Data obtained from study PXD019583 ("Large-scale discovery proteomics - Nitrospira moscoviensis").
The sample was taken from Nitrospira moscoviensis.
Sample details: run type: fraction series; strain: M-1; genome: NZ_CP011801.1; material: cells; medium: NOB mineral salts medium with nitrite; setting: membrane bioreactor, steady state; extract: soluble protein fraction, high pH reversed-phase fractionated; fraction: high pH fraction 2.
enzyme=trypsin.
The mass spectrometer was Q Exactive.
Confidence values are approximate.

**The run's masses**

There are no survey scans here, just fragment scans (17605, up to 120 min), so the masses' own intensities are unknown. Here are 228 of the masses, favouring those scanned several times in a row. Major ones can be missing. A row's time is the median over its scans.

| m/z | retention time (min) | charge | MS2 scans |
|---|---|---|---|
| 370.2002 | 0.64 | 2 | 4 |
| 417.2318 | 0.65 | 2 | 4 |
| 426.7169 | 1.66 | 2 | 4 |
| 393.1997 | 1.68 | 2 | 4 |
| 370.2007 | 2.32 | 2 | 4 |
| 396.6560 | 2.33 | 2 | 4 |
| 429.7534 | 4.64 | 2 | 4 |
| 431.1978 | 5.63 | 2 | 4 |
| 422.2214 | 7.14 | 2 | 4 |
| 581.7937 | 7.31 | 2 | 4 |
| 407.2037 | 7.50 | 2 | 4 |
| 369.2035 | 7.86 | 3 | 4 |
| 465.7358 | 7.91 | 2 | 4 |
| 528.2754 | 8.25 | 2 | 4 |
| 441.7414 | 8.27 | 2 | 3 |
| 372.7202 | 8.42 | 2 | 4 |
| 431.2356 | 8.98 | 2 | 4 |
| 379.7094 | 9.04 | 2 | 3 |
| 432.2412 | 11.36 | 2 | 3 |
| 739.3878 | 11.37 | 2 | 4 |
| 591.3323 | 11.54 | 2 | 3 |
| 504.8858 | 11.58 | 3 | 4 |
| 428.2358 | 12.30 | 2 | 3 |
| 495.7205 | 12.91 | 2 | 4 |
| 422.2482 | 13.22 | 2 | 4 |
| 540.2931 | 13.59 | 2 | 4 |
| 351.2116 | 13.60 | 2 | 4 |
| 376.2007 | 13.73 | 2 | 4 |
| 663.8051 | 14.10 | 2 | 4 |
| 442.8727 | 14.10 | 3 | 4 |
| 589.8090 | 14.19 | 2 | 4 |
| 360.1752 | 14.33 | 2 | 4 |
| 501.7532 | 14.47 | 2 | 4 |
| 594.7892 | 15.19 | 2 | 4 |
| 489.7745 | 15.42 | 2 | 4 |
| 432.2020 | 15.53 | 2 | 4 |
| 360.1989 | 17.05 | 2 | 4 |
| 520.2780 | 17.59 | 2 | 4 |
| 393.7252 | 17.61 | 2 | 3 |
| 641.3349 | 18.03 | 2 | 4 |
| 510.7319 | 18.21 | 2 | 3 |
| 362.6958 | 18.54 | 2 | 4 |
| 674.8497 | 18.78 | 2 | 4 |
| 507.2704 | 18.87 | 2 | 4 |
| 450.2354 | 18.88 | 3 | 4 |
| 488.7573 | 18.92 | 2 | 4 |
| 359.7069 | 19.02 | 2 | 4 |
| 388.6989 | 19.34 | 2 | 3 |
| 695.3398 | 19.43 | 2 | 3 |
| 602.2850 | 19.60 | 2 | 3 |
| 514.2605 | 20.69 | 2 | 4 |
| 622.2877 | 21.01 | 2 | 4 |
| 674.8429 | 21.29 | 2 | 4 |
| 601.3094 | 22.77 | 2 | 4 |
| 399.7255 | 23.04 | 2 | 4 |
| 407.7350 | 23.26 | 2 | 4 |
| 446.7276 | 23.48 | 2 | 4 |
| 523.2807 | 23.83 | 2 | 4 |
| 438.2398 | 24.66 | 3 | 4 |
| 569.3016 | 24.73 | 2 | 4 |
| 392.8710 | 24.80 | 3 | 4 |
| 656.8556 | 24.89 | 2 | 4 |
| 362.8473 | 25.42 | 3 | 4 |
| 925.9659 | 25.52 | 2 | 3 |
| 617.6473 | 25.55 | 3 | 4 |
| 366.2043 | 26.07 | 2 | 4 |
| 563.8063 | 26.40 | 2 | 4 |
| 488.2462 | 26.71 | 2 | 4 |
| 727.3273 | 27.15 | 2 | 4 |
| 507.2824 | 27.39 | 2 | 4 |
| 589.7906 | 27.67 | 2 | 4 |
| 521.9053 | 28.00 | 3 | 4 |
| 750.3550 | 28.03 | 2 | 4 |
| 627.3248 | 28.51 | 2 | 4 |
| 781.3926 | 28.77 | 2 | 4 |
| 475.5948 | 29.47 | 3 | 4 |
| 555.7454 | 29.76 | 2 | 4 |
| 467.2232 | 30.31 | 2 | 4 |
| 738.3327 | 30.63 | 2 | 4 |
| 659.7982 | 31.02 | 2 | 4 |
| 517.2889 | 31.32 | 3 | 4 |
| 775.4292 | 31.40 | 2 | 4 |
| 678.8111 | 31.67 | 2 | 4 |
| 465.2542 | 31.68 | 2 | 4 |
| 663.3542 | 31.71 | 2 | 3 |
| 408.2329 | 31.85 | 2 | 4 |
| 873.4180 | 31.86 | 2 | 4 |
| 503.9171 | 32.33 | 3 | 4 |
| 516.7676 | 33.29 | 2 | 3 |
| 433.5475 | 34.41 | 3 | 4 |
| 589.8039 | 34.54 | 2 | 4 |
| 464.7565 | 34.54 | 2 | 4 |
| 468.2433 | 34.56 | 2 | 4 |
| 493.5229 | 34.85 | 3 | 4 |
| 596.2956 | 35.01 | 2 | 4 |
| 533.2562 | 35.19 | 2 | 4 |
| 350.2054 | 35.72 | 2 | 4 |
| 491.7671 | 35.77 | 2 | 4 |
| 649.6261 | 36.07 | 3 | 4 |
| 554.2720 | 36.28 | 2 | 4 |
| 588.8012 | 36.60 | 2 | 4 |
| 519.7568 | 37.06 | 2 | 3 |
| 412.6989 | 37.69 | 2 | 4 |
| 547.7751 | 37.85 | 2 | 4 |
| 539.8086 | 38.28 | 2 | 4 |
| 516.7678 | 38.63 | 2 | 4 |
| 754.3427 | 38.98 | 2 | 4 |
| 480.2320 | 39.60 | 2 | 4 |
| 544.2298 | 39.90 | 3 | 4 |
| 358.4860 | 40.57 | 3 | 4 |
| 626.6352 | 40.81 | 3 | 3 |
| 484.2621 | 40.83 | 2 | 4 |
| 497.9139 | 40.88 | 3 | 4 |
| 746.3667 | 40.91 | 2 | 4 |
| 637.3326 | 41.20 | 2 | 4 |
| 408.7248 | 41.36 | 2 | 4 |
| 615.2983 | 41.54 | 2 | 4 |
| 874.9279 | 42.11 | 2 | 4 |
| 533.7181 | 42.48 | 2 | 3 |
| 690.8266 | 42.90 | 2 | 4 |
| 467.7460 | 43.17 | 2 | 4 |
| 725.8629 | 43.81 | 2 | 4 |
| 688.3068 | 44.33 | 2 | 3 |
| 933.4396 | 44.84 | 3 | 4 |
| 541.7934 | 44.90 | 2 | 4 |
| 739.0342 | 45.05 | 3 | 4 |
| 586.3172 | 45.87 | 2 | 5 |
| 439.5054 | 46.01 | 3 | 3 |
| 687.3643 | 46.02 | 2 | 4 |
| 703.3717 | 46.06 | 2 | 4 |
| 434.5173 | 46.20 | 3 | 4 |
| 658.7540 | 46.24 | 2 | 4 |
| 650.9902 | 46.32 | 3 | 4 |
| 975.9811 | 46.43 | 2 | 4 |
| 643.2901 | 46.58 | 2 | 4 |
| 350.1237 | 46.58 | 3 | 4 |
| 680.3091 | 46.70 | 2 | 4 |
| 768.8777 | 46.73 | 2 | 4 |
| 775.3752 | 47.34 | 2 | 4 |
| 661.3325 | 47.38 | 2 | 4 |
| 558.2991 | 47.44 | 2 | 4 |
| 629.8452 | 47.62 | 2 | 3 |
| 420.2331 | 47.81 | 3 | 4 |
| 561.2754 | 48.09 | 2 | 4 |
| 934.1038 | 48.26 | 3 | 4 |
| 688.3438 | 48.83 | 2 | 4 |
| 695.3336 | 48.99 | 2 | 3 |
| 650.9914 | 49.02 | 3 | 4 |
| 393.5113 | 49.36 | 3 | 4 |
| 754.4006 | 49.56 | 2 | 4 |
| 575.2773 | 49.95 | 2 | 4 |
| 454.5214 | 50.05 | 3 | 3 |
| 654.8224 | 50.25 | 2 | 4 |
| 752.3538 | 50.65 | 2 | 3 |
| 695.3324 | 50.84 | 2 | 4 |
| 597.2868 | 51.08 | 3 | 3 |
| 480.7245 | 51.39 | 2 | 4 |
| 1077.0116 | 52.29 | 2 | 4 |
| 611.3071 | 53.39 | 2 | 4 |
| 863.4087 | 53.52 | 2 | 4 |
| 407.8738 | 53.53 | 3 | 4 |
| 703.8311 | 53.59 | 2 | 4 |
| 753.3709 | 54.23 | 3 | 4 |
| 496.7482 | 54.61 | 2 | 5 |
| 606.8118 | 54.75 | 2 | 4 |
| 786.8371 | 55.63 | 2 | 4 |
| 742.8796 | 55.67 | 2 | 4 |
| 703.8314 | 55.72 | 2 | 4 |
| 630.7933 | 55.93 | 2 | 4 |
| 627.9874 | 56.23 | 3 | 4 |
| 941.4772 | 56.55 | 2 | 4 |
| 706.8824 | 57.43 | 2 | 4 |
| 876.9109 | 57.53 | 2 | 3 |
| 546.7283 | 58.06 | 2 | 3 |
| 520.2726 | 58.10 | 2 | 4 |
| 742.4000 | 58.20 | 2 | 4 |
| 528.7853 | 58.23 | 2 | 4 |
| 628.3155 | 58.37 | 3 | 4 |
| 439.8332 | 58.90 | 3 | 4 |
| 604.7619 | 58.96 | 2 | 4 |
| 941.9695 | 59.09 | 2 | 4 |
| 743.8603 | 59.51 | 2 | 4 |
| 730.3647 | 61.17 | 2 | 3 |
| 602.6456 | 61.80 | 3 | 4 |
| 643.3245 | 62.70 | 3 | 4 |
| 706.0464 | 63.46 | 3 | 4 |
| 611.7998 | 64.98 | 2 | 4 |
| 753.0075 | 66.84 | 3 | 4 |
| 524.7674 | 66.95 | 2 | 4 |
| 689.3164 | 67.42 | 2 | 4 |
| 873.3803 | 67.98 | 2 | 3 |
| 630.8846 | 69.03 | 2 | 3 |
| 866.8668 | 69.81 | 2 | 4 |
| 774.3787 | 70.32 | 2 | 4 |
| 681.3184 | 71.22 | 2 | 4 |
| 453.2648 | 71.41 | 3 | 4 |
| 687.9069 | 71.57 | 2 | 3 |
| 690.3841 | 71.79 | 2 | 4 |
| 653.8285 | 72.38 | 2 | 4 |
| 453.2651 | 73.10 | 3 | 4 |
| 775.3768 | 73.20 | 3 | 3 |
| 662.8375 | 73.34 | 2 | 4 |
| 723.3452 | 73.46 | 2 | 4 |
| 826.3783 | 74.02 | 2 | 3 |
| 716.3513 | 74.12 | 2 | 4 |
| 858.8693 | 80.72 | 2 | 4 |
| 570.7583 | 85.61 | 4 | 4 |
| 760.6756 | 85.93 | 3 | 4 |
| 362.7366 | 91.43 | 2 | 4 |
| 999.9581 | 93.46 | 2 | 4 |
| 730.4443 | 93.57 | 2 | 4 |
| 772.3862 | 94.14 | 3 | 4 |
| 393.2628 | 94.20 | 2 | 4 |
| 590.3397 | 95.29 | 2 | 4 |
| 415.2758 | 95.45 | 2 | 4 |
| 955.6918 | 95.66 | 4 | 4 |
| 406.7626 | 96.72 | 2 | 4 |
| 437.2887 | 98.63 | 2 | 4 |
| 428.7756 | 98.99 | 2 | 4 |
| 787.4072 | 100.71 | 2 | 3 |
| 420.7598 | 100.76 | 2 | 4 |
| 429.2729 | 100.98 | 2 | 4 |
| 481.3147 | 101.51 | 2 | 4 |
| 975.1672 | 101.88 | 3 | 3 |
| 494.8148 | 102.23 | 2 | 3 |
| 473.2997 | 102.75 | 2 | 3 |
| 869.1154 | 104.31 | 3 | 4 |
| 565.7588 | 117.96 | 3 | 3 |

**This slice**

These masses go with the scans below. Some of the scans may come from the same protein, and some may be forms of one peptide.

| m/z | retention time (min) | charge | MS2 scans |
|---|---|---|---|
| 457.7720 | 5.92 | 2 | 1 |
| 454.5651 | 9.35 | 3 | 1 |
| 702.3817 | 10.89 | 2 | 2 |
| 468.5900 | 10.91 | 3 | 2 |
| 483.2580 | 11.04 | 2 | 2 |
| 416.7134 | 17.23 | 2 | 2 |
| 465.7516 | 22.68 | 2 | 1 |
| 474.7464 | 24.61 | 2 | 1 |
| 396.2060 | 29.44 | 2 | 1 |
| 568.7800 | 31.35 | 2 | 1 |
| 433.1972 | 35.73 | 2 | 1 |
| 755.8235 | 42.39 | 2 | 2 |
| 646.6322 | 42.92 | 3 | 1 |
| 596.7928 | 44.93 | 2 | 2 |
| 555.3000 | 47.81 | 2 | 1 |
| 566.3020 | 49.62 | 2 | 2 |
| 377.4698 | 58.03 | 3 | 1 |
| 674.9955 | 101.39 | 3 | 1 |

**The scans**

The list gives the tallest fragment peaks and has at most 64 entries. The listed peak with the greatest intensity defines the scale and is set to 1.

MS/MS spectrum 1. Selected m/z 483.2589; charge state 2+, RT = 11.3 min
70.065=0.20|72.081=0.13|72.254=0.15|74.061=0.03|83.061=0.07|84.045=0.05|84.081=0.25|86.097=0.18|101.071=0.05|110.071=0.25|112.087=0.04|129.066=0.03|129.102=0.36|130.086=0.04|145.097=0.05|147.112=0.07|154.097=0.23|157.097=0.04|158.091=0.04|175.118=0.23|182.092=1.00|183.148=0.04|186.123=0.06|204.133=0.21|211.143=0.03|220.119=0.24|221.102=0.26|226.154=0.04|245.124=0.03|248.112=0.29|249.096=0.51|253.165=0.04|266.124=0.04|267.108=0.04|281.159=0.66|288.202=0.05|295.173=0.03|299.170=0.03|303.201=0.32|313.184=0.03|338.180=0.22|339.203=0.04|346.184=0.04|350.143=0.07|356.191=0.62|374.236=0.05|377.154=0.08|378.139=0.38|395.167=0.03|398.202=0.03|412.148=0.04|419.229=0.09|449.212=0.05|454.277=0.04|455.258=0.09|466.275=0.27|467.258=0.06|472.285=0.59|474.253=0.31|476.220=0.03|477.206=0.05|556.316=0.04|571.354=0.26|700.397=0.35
Annotated peaks: {"y1": 175.118, "y4": 472.285, "y5": 571.354, "y6": 700.397, "y7^2+": 419.229, "b2": 266.124, "b3": 395.167, "y1-NH3": 158.091, "y2-NH3": 245.124, "y4-H2O": 454.277, "y4-NH3": 455.258, "b2-H2O": 248.112, "b2-NH3": 249.096, "b3-H2O": 377.154, "b3-NH3": 378.139, "b4-H2O": 476.220, "b4-NH3": 477.206, "a1": 101.071, "p-H2O^2+": 474.253, "internal PL-CO": 183.148, "internal PL": 211.143, "internal HE": 267.108, "Imm-P": 70.065, "Imm-V": 72.081, "Imm-E-H2O": 84.045, "Imm-L/I": 86.097, "Imm-H": 110.071, "Imm-R-NH3": 112.087}
Best candidate: QHEVPLSR (0.99)

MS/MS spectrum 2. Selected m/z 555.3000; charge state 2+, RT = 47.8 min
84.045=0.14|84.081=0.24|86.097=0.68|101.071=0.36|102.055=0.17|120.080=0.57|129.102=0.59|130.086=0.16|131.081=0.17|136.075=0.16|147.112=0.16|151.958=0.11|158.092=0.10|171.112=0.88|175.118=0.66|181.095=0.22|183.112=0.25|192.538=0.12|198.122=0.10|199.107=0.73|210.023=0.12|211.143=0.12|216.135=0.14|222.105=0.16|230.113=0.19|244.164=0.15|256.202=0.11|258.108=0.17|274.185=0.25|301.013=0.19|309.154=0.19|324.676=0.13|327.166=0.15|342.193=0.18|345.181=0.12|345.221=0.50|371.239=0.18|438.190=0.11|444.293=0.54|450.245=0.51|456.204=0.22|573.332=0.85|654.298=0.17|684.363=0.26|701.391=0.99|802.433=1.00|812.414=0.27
Annotated peaks: {"y1": 175.118, "y2": 274.185, "y3": 345.221, "y4": 444.293, "y5": 573.332, "y6": 701.391, "y7": 802.433, "y8^2+": 450.245, "y1-NH3": 158.092, "y6-NH3": 684.363, "y6-H2O^2+": 342.193, "a1": 84.045, "a2": 183.112, "internal VA": 171.112, "internal PT-H2O": 181.095, "internal PT": 199.107, "internal TQ": 230.113, "internal QE": 258.108, "internal PTQ-H2O": 309.154, "internal PTQ": 327.166, "internal PTQE": 456.204, "Imm-Q": 101.071, "Imm-E": 102.055}
Best candidate: [-17.0265]-QVPTQEVAVR (0.99)

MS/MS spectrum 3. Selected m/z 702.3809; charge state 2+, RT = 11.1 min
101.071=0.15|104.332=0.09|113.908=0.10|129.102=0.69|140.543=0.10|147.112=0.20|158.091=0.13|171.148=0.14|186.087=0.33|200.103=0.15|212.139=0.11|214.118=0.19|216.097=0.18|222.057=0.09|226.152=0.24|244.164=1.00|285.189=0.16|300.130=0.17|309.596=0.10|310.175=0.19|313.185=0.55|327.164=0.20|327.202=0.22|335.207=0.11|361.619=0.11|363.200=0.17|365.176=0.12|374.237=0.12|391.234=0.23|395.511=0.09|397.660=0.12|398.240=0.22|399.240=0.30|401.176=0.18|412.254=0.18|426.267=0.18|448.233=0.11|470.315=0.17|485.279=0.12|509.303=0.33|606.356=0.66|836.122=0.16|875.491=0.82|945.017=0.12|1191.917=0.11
Annotated peaks: {"y1": 147.112, "y2": 244.164, "y4": 412.254, "y5": 509.303, "y6": 606.356, "y9": 875.491, "b2": 186.087, "b3": 300.130, "b4": 401.176, "b9^2+": 448.233, "y1-H2O": 129.102, "y2-H2O": 226.152, "a2": 158.091, "internal NT": 216.097, "internal TKP": 327.202, "internal APPP": 363.200, "internal KPTA": 398.240}
Best candidate: NANTKPTAPPPAPK (0.99)

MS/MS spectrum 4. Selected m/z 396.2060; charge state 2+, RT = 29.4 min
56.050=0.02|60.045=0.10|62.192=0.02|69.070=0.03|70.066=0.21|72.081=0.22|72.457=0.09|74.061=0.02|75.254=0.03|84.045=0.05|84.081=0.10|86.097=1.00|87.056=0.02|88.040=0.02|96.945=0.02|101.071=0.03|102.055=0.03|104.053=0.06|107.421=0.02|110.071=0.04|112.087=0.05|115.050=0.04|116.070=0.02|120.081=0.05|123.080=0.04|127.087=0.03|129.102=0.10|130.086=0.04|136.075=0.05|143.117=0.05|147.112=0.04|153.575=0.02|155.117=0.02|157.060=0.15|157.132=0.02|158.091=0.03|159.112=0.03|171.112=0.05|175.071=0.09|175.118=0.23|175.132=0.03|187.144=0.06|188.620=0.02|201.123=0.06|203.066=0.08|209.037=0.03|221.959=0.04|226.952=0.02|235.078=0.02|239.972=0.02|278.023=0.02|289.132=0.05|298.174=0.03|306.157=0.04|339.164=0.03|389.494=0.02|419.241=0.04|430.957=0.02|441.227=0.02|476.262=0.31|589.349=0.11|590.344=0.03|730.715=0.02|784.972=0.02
Annotated peaks: {"y1": 175.118, "y2": 306.157, "y3": 419.241, "y4": 476.262, "y5": 589.349, "b2": 203.066, "y1-NH3": 158.091, "y2-NH3": 289.132, "a1": 60.045, "a2": 175.071, "internal IG-CO": 143.117, "internal IG": 171.112, "Imm-L/I": 86.097, "Imm-D": 88.040, "Imm-M": 104.053, "Imm-R-NH3": 112.087}
Best candidate: SDIGLMR (0.99)

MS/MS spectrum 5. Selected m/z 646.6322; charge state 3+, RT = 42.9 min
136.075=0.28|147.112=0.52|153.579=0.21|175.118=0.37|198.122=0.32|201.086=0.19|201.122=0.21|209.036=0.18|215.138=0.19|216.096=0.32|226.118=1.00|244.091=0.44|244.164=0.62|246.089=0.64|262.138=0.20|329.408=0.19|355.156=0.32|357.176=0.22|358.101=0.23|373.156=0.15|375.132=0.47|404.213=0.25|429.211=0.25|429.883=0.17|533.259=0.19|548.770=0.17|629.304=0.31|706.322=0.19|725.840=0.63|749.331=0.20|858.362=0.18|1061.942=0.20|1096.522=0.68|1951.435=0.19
Annotated peaks: {"y1": 147.112, "y2": 262.138, "y4": 404.213, "y5": 533.259, "y7": 749.331, "y10": 1096.522, "y10^2+": 548.770, "y13^2+": 725.840, "b2": 246.089, "b3": 375.132, "b3-NH3": 358.101, "internal NEL": 357.176}
Best candidate: MNELPQEPLHTDEAADK (0.99)

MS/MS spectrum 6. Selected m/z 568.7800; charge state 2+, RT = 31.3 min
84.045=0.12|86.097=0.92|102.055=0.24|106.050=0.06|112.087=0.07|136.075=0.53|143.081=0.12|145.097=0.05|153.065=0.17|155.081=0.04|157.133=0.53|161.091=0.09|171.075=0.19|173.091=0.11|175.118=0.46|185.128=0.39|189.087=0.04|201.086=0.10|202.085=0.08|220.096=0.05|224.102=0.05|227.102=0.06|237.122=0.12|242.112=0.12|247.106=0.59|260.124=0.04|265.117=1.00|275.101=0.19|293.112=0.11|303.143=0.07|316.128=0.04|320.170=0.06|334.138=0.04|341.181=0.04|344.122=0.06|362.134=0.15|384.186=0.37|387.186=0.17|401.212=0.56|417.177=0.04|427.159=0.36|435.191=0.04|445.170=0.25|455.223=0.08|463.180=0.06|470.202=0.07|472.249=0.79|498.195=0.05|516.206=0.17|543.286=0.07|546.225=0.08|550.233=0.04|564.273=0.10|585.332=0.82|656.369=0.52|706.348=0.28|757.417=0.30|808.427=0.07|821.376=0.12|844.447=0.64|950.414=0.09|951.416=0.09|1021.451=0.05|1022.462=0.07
Annotated peaks: {"y1": 175.118, "y3": 401.212, "y4": 472.249, "y5": 585.332, "y6": 656.369, "y7": 757.417, "y8": 844.447, "b2": 293.112, "y3-NH3": 384.186, "y4-NH3": 455.223, "b2-H2O": 275.101, "b3-H2O": 362.134, "b4-H2O": 463.180, "a1": 102.055, "a2": 265.117, "internal TA-CO": 145.097, "internal TA-H2O": 155.081, "internal AL-CO": 157.133, "internal ST-CO": 161.091, "internal ST-H2O": 171.075, "internal TA": 173.091, "internal AL": 185.128, "internal ST": 189.087, "internal PE": 227.102, "internal STA-H2O": 242.112, "internal STA": 260.124, "Imm-E-H2O": 84.045, "Imm-L/I": 86.097, "Imm-R-NH3": 112.087, "Imm-Y": 136.075}
Best candidate: EYSTALAPER (0.99)

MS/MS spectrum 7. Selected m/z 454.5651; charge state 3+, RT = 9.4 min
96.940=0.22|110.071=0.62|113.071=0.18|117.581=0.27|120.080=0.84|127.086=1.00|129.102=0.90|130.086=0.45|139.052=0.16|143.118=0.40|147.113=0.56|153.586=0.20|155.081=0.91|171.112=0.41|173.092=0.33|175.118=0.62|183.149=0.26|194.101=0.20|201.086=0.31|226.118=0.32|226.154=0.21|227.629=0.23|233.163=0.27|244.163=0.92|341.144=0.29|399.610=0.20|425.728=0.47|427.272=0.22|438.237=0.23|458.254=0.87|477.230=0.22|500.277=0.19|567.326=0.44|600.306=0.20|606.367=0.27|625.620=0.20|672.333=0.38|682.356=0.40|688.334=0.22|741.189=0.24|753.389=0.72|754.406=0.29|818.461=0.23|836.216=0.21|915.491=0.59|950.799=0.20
Annotated peaks: {"y1": 147.113, "y2": 244.163, "y5": 606.367, "y7": 818.461, "y8": 915.491, "y8^2+": 458.254, "b2": 171.112, "y1-H2O": 129.102, "y1-NH3": 130.086, "y2-H2O": 226.154, "a2": 143.118, "Imm-H": 110.071}
Best candidate: VAEM[+15.9949]PPDKPHPK (0.99)
Apparently also in the isolation window: GPADIHAAR, charge 2, m/z 454.24; its peaks: b2 155.081, y1 175.118, b3 226.118, b4 341.144, y6 682.356, y7 753.389

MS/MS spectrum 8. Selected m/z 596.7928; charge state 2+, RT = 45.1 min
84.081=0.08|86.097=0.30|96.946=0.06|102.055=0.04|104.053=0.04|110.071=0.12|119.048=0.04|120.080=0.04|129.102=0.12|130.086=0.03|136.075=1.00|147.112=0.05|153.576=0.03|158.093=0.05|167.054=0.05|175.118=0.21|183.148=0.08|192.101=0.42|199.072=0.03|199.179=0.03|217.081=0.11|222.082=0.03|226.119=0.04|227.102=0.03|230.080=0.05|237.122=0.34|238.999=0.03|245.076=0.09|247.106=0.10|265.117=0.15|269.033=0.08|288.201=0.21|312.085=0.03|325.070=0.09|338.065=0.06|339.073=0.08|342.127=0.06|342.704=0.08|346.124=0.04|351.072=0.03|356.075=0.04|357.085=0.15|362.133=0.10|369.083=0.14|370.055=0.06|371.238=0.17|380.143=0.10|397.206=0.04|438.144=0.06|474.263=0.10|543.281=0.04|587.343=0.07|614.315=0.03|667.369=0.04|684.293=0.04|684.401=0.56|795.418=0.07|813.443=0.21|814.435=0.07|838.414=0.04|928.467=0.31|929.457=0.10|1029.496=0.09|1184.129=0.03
Annotated peaks: {"y1": 175.118, "y2": 288.201, "y4": 474.263, "y5": 587.343, "y6": 684.401, "y6^2+": 342.704, "y7": 813.443, "y8": 928.467, "b2": 265.117, "b3": 380.143, "y1-NH3": 158.093, "y6-NH3": 667.369, "b2-H2O": 247.106, "b3-H2O": 362.133, "a2": 237.122, "internal TD-H2O": 199.072, "internal TD": 217.081, "internal EP": 227.102, "internal DE": 245.076, "internal DEP": 342.127, "internal TDE": 346.124, "internal EPLG": 397.206, "Imm-L/I": 86.097, "Imm-E": 102.055, "Imm-Y": 136.075}
Best candidate: YTDEPLGEIR (0.99)

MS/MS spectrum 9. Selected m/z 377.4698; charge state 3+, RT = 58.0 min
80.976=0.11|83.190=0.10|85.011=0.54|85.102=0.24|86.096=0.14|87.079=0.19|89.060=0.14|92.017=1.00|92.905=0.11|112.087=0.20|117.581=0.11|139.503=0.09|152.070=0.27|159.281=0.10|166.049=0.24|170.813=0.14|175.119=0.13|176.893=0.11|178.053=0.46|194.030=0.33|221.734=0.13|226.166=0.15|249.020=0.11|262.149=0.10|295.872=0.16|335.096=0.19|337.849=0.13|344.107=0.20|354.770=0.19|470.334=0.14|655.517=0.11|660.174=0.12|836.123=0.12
Annotated peaks: nothing assigned
Best candidate: no confident match

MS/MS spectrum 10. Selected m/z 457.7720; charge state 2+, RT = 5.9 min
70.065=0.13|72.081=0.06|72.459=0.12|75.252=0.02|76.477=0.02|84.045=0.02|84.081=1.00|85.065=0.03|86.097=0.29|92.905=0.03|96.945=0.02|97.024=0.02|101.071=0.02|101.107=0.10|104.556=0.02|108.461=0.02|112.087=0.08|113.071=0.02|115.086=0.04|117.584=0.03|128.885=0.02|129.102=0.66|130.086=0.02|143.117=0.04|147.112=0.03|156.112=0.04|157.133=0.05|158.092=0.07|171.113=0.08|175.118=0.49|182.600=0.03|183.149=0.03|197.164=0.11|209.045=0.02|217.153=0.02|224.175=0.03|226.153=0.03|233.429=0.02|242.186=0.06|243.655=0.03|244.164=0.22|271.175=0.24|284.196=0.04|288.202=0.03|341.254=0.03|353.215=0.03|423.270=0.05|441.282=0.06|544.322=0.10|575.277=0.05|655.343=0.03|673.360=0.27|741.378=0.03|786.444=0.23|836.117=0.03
Annotated peaks: {"y1": 175.118, "y2": 288.202, "y4": 544.322, "y5": 673.360, "y6": 786.444, "b2": 242.186, "y1-NH3": 158.092, "y2-NH3": 271.175, "y5-H2O": 655.343, "b2-H2O": 224.175, "b3-H2O": 353.215, "a1": 101.107, "Imm-E-H2O": 84.045, "Imm-K-NH3": 84.081, "Imm-L/I": 86.097, "Imm-Q": 101.071, "Imm-R-NH3": 112.087}
Best candidate: KLEQQIR (0.99)

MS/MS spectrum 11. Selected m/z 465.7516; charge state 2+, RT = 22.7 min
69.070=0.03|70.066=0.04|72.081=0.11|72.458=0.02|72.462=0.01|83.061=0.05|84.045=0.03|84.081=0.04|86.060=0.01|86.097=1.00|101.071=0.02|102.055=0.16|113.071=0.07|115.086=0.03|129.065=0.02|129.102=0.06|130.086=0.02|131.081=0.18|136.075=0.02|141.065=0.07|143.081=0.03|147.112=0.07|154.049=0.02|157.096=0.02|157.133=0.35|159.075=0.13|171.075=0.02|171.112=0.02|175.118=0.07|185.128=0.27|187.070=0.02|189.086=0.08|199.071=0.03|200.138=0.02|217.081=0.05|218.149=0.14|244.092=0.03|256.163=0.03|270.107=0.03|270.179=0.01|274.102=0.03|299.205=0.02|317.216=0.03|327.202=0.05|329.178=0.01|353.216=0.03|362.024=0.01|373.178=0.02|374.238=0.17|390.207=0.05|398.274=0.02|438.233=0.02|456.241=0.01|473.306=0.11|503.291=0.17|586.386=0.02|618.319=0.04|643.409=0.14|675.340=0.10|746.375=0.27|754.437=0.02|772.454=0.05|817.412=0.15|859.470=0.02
Annotated peaks: {"y1": 175.118, "y3": 390.207, "y4": 503.291, "y5": 618.319, "y6": 675.340, "y7": 746.375, "y8": 817.412, "b2": 185.128, "b3": 256.163, "y3-NH3": 373.178, "a2": 157.133, "internal AA-CO": 115.086, "internal AG": 129.065, "internal AA": 143.081, "internal AGD": 244.092, "internal LSQ": 329.178, "Imm-Q-NH3": 84.045, "Imm-L/I": 86.097, "Imm-Q": 101.071}
Best candidate: IAAGDLSQR (0.99)
Apparently also in the isolation window: ASEGLVGVAK, charge 2, m/z 465.76; its peaks: y1 147.112, b2 159.075, y2 218.149, y3 317.216, y4 374.238, y5 473.306, y6 586.386, y7 643.409, y8 772.454

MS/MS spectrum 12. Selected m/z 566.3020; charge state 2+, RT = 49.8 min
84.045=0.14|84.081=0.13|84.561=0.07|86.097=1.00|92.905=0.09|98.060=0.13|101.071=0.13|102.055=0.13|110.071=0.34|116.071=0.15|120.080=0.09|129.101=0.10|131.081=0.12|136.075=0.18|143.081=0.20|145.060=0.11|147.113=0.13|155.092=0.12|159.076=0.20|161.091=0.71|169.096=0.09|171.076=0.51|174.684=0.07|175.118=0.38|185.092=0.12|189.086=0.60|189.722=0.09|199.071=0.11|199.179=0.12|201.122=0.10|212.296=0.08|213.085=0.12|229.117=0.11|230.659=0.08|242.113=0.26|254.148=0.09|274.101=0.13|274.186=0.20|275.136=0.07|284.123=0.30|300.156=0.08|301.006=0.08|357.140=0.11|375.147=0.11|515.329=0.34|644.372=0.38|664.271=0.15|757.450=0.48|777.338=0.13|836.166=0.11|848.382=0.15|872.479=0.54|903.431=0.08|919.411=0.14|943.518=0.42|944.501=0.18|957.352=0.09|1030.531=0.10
Annotated peaks: {"y1": 175.118, "y2": 274.186, "y4": 515.329, "y5": 644.372, "y6": 757.450, "y7": 872.479, "y8": 943.518, "b2": 189.086, "b4": 375.147, "b2-H2O": 171.076, "b3-H2O": 242.113, "b4-H2O": 357.140, "a2": 161.091, "internal SA-CO": 131.081, "internal SA": 159.076, "internal DL-CO": 201.122, "internal DL": 229.117, "internal SAD": 274.101, "internal ADL": 300.156, "Imm-E-H2O": 84.045, "Imm-L/I": 86.097, "Imm-Q": 101.071, "Imm-E": 102.055}
Best candidate: TSADLEQLVR (0.99)

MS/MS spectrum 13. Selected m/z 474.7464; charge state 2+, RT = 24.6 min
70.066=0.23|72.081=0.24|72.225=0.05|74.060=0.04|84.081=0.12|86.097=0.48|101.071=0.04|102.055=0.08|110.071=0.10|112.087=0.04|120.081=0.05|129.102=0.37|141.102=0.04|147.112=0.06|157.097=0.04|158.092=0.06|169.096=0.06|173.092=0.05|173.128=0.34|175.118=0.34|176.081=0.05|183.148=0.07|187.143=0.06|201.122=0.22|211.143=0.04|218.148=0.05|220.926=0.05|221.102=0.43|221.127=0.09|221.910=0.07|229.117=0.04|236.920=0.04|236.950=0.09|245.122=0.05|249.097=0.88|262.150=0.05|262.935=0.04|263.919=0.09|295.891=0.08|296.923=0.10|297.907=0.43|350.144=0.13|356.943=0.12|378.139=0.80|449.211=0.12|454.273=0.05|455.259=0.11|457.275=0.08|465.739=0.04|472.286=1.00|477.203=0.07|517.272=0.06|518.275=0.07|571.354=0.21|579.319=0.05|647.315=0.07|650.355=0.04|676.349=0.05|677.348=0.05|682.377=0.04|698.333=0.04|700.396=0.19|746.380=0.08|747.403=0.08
Against scan 1, this peptide measures about 17.02 Da lighter. The peaks in common include scan 1's y1, y4, y5 and y6. Shifted by that mass: that scan's b2 to 249.097, b3 to 378.139.
Annotated peaks: {"y1": 175.118, "y2": 262.150, "y4": 472.286, "y5": 571.354, "y6": 700.396, "b2": 249.097, "b3": 378.139, "b4": 477.203, "y1-NH3": 158.092, "y2-NH3": 245.122, "y4-H2O": 454.273, "y4-NH3": 455.259, "a2": 221.102, "a3": 350.144, "a4": 449.211, "p-H2O^2+": 465.739, "internal LS-CO": 173.128, "internal PL-CO": 183.148, "internal LS": 201.122, "internal PL": 211.143, "internal EV": 229.117, "Imm-P": 70.066, "Imm-V": 72.081, "Imm-L/I": 86.097, "Imm-Q": 101.071, "Imm-E": 102.055, "Imm-H": 110.071, "Imm-R-NH3": 112.087}
Best candidate: [-17.0265]-QHEVPLSR (0.99)

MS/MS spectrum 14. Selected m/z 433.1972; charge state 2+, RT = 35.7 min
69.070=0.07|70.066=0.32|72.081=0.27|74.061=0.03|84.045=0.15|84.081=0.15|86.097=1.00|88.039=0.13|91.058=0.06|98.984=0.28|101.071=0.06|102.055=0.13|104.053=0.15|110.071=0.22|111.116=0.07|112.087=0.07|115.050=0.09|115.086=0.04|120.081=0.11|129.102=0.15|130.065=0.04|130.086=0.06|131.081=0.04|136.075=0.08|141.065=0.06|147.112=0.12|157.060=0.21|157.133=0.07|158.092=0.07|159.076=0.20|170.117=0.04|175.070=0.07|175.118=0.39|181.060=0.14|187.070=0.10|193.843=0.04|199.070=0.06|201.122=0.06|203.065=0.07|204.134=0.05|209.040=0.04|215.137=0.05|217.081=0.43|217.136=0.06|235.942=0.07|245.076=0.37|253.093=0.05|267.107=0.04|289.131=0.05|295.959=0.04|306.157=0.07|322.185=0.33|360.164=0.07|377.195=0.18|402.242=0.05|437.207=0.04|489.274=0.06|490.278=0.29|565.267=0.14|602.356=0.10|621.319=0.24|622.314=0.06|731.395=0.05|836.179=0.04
Annotated peaks: {"y1": 175.118, "y2": 306.157, "y3": 377.195, "y4": 490.278, "y5": 621.319, "b2": 245.076, "y1-NH3": 158.092, "y2-NH3": 289.131, "y3-NH3": 360.164, "a1": 88.039, "a2": 217.081, "Imm-E-H2O": 84.045, "Imm-L/I": 86.097, "Imm-E": 102.055, "Imm-M": 104.053, "Imm-R-NH3": 112.087}
Best candidate: DEMLAMR (0.99)

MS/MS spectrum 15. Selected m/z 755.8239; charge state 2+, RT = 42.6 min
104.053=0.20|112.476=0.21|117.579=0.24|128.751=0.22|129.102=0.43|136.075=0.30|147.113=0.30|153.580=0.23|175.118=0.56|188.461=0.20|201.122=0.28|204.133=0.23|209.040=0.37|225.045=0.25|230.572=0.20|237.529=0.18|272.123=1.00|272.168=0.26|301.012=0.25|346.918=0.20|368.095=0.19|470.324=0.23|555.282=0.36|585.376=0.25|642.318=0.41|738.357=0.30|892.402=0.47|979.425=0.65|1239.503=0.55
Annotated peaks: {"y1": 175.118, "y5": 555.282, "y6": 642.318, "y8": 892.402, "b3": 272.123, "Imm-M": 104.053, "Imm-Y": 136.075}
Best candidate: DGVMESSYSGPPER (0.90)

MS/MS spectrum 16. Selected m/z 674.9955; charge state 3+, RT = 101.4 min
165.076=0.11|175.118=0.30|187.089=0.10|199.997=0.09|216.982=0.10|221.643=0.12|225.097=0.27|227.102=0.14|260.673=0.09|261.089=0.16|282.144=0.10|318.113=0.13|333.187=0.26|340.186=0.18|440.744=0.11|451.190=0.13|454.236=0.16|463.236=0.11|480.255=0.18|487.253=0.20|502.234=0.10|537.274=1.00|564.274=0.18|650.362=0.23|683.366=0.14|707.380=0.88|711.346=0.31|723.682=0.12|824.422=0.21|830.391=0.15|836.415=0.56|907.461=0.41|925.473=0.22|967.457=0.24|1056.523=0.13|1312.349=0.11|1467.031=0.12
Annotated peaks: {"y1": 175.118, "y3": 333.187, "y4": 480.255, "y5": 537.274, "y6": 650.362, "y7": 707.380, "y8": 836.415, "y9": 967.457, "b2": 225.097, "b4": 451.190, "b5": 564.274, "b6": 711.346, "b7": 824.422, "b8": 925.473, "b8^2+": 463.236, "b9": 1056.523, "b8-H2O": 907.461, "b8-H2O^2+": 454.236, "internal PE": 227.102, "internal ME": 261.089, "internal PEL": 340.186, "internal PELF": 487.253}
Best candidate: SHPELFLTMMEGLGFSAR (0.99)

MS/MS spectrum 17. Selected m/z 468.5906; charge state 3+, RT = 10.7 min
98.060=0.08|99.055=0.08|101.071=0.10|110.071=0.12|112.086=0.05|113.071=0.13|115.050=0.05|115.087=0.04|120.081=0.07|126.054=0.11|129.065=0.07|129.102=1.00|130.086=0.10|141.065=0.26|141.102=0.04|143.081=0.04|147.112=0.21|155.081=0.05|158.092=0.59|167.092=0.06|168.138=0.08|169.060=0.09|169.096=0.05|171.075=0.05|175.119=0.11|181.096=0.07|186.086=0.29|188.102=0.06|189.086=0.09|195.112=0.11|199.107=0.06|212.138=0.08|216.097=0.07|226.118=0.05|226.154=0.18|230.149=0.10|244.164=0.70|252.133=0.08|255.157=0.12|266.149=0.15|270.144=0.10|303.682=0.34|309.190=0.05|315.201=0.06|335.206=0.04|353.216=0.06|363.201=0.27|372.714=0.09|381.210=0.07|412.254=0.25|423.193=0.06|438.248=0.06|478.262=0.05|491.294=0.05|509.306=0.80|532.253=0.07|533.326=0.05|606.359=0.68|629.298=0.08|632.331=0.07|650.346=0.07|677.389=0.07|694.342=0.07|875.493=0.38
The same neutral mass as scan 3, in a different charge state and at about the same time. Recurring here: that scan's b2, y1, y2, y4, y5, y6 and y9.
Annotated peaks: {"y1": 147.112, "y2": 244.164, "y3": 315.201, "y4": 412.254, "y5": 509.306, "y5^2+": 255.157, "y6": 606.359, "y6^2+": 303.682, "y7": 677.389, "y9": 875.493, "y9^2+": 438.248, "b2": 186.086, "y1-H2O": 129.102, "y1-NH3": 130.086, "y2-H2O": 226.154, "y8-NH3^2+": 381.210, "b2-NH3": 169.060, "a2": 158.092, "internal AP-CO": 141.102, "internal AP": 169.096, "internal PT-H2O": 181.096, "internal NT-CO": 188.102, "internal PP": 195.112, "internal PT": 199.107, "internal TK-H2O": 212.138, "internal NT": 216.097, "internal TK": 230.149, "internal PTA-H2O": 252.133, "internal APP": 266.149, "internal PTA": 270.144, "internal APPP": 363.201}
Best candidate: NANTKPTAPPPAPK (0.99)

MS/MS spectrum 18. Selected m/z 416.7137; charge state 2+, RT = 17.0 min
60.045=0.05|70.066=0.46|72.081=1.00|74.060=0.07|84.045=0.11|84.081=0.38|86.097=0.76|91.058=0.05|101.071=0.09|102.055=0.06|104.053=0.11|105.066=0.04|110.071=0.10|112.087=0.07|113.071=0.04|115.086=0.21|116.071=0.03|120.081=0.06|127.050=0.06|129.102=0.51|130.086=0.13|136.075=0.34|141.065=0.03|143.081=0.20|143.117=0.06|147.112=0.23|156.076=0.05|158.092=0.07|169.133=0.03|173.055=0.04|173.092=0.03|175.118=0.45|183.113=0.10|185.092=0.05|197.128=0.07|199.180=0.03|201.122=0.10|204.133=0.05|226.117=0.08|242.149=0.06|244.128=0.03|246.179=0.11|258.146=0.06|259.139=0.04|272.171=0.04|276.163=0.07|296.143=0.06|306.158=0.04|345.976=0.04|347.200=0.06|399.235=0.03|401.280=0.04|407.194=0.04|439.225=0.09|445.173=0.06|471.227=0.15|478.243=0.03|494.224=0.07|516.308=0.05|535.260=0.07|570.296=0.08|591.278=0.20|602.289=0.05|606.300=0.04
Annotated peaks: {"y1": 147.112, "y3": 407.194, "y4": 494.224, "y5": 591.278, "y5^2+": 296.143, "b2": 143.081, "b3": 242.149, "y1-H2O": 129.102, "y1-NH3": 130.086, "y2-H2O": 258.146, "a2": 115.086, "internal PSME": 445.173, "Imm-S": 60.045, "Imm-P": 70.066, "Imm-V": 72.081, "Imm-E-H2O": 84.045, "Imm-K-NH3": 84.081, "Imm-E": 102.055, "Imm-M": 104.053}
Best candidate: AAVPSMEK (0.98)

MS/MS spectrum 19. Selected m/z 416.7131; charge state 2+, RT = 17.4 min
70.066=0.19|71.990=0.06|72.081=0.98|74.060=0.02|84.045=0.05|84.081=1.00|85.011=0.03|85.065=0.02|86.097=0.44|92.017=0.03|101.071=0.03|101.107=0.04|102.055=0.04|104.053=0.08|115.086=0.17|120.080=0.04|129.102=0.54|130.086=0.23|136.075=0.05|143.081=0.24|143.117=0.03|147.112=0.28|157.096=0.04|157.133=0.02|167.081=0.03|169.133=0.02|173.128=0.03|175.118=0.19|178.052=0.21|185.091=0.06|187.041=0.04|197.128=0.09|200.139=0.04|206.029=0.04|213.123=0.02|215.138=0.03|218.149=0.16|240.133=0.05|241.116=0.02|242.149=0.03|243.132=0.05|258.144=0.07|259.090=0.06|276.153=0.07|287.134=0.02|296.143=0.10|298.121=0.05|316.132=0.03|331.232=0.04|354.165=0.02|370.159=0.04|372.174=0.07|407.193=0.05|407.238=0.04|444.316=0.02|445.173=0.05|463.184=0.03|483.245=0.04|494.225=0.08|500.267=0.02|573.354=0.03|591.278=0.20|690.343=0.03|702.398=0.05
The same precursor as scan 18 and at about the same time. Recurring here: that scan's b2, b3, y1, y3, y4, y5 and y5^2+.
Annotated peaks: {"y1": 147.112, "y2": 276.153, "y3": 407.193, "y4": 494.225, "y5": 591.278, "y5^2+": 296.143, "y6": 690.343, "b2": 143.081, "b3": 242.149, "y1-H2O": 129.102, "y1-NH3": 130.086, "y2-H2O": 258.144, "y5-H2O^2+": 287.134, "a2": 115.086, "internal PS-CO": 157.096, "internal PS-H2O": 167.081, "internal VP-CO": 169.133, "internal PS": 185.091, "internal VP": 197.128, "internal PSM-H2O": 298.121, "internal PSM": 316.132, "internal PSME": 445.173, "Imm-P": 70.066, "Imm-V": 72.081, "Imm-E-H2O": 84.045, "Imm-K-NH3": 84.081, "Imm-K": 101.107, "Imm-E": 102.055, "Imm-M": 104.053}
Best candidate: AAVPSMEK (0.99)

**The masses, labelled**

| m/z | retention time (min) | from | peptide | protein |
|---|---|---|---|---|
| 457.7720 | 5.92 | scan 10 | KLEQQIR | histidine kinase (A0A0K2GGD8) |
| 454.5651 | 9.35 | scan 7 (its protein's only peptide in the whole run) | VAEM[+15.9949]PPDKPHPK | Uncharacterized protein (A0A0K2GD43) (rests on one peptide) |
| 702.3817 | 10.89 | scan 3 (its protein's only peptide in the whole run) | NANTKPTAPPPAPK | Uncharacterized protein (A0A0K2G9G8) (rests on one peptide) |
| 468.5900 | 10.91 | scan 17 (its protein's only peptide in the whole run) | NANTKPTAPPPAPK | Uncharacterized protein (A0A0K2G9G8) (rests on one peptide) |
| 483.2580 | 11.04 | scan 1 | QHEVPLSR | cztS |
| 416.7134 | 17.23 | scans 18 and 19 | AAVPSMEK | hemL |
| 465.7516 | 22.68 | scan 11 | IAAGDLSQR | cztS |
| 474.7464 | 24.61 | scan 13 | [-17.0265]-QHEVPLSR | cztS |
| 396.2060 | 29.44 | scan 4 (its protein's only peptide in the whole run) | SDIGLMR | PPM-type phosphatase domain-containing protein (A0A0K2GAA2) (rests on one peptide) |
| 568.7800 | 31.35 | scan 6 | EYSTALAPER | Uncharacterized protein (A0A0K2GGJ7) |
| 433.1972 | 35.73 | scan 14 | DEMLAMR | histidine kinase (A0A0K2GGD8) |
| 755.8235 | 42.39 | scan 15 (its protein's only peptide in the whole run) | DGVMESSYSGPPER | apaH (rests on one peptide) |
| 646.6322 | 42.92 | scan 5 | MNELPQEPLHTDEAADK | Uncharacterized protein (A0A0K2GGJ7) |
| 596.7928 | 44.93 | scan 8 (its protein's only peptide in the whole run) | YTDEPLGEIR | CopG family transcriptional regulator (A0A0K2GH82) (rests on one peptide) |
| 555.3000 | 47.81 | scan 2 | [-17.0265]-QVPTQEVAVR | histidine kinase (A0A0K2GGD8) |
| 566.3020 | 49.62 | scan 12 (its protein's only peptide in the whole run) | TSADLEQLVR | Putative DNA polymerase IV, family X (N-terminal) (A0A0K2GGJ0) (rests on one peptide) |
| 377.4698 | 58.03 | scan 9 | unassigned | - |
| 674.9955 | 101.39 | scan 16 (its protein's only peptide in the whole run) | SHPELFLTMMEGLGFSAR | Iron-containing redox enzyme family protein (A0A0K2GDV4) (rests on one peptide) |

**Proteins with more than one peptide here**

- Scans 1, 11 and 13: 2 peptides of histidine kinase (cztS, A0A0K2G7R8). These scans cover residues 99-106 and 203-211 of its 467 residues.
- Scans 2, 10 and 14: 3 peptides of histidine kinase (NITMOv2_3631, A0A0K2GGD8). These scans cover residues 460-466, 636-645 and 821-827 of its 1059 residues.
- Scans 5 and 6: 2 peptides of Uncharacterized protein (NITMOv2_3355, A0A0K2GGJ7). These scans cover residues 1-17 and 25-34 of its 230 residues.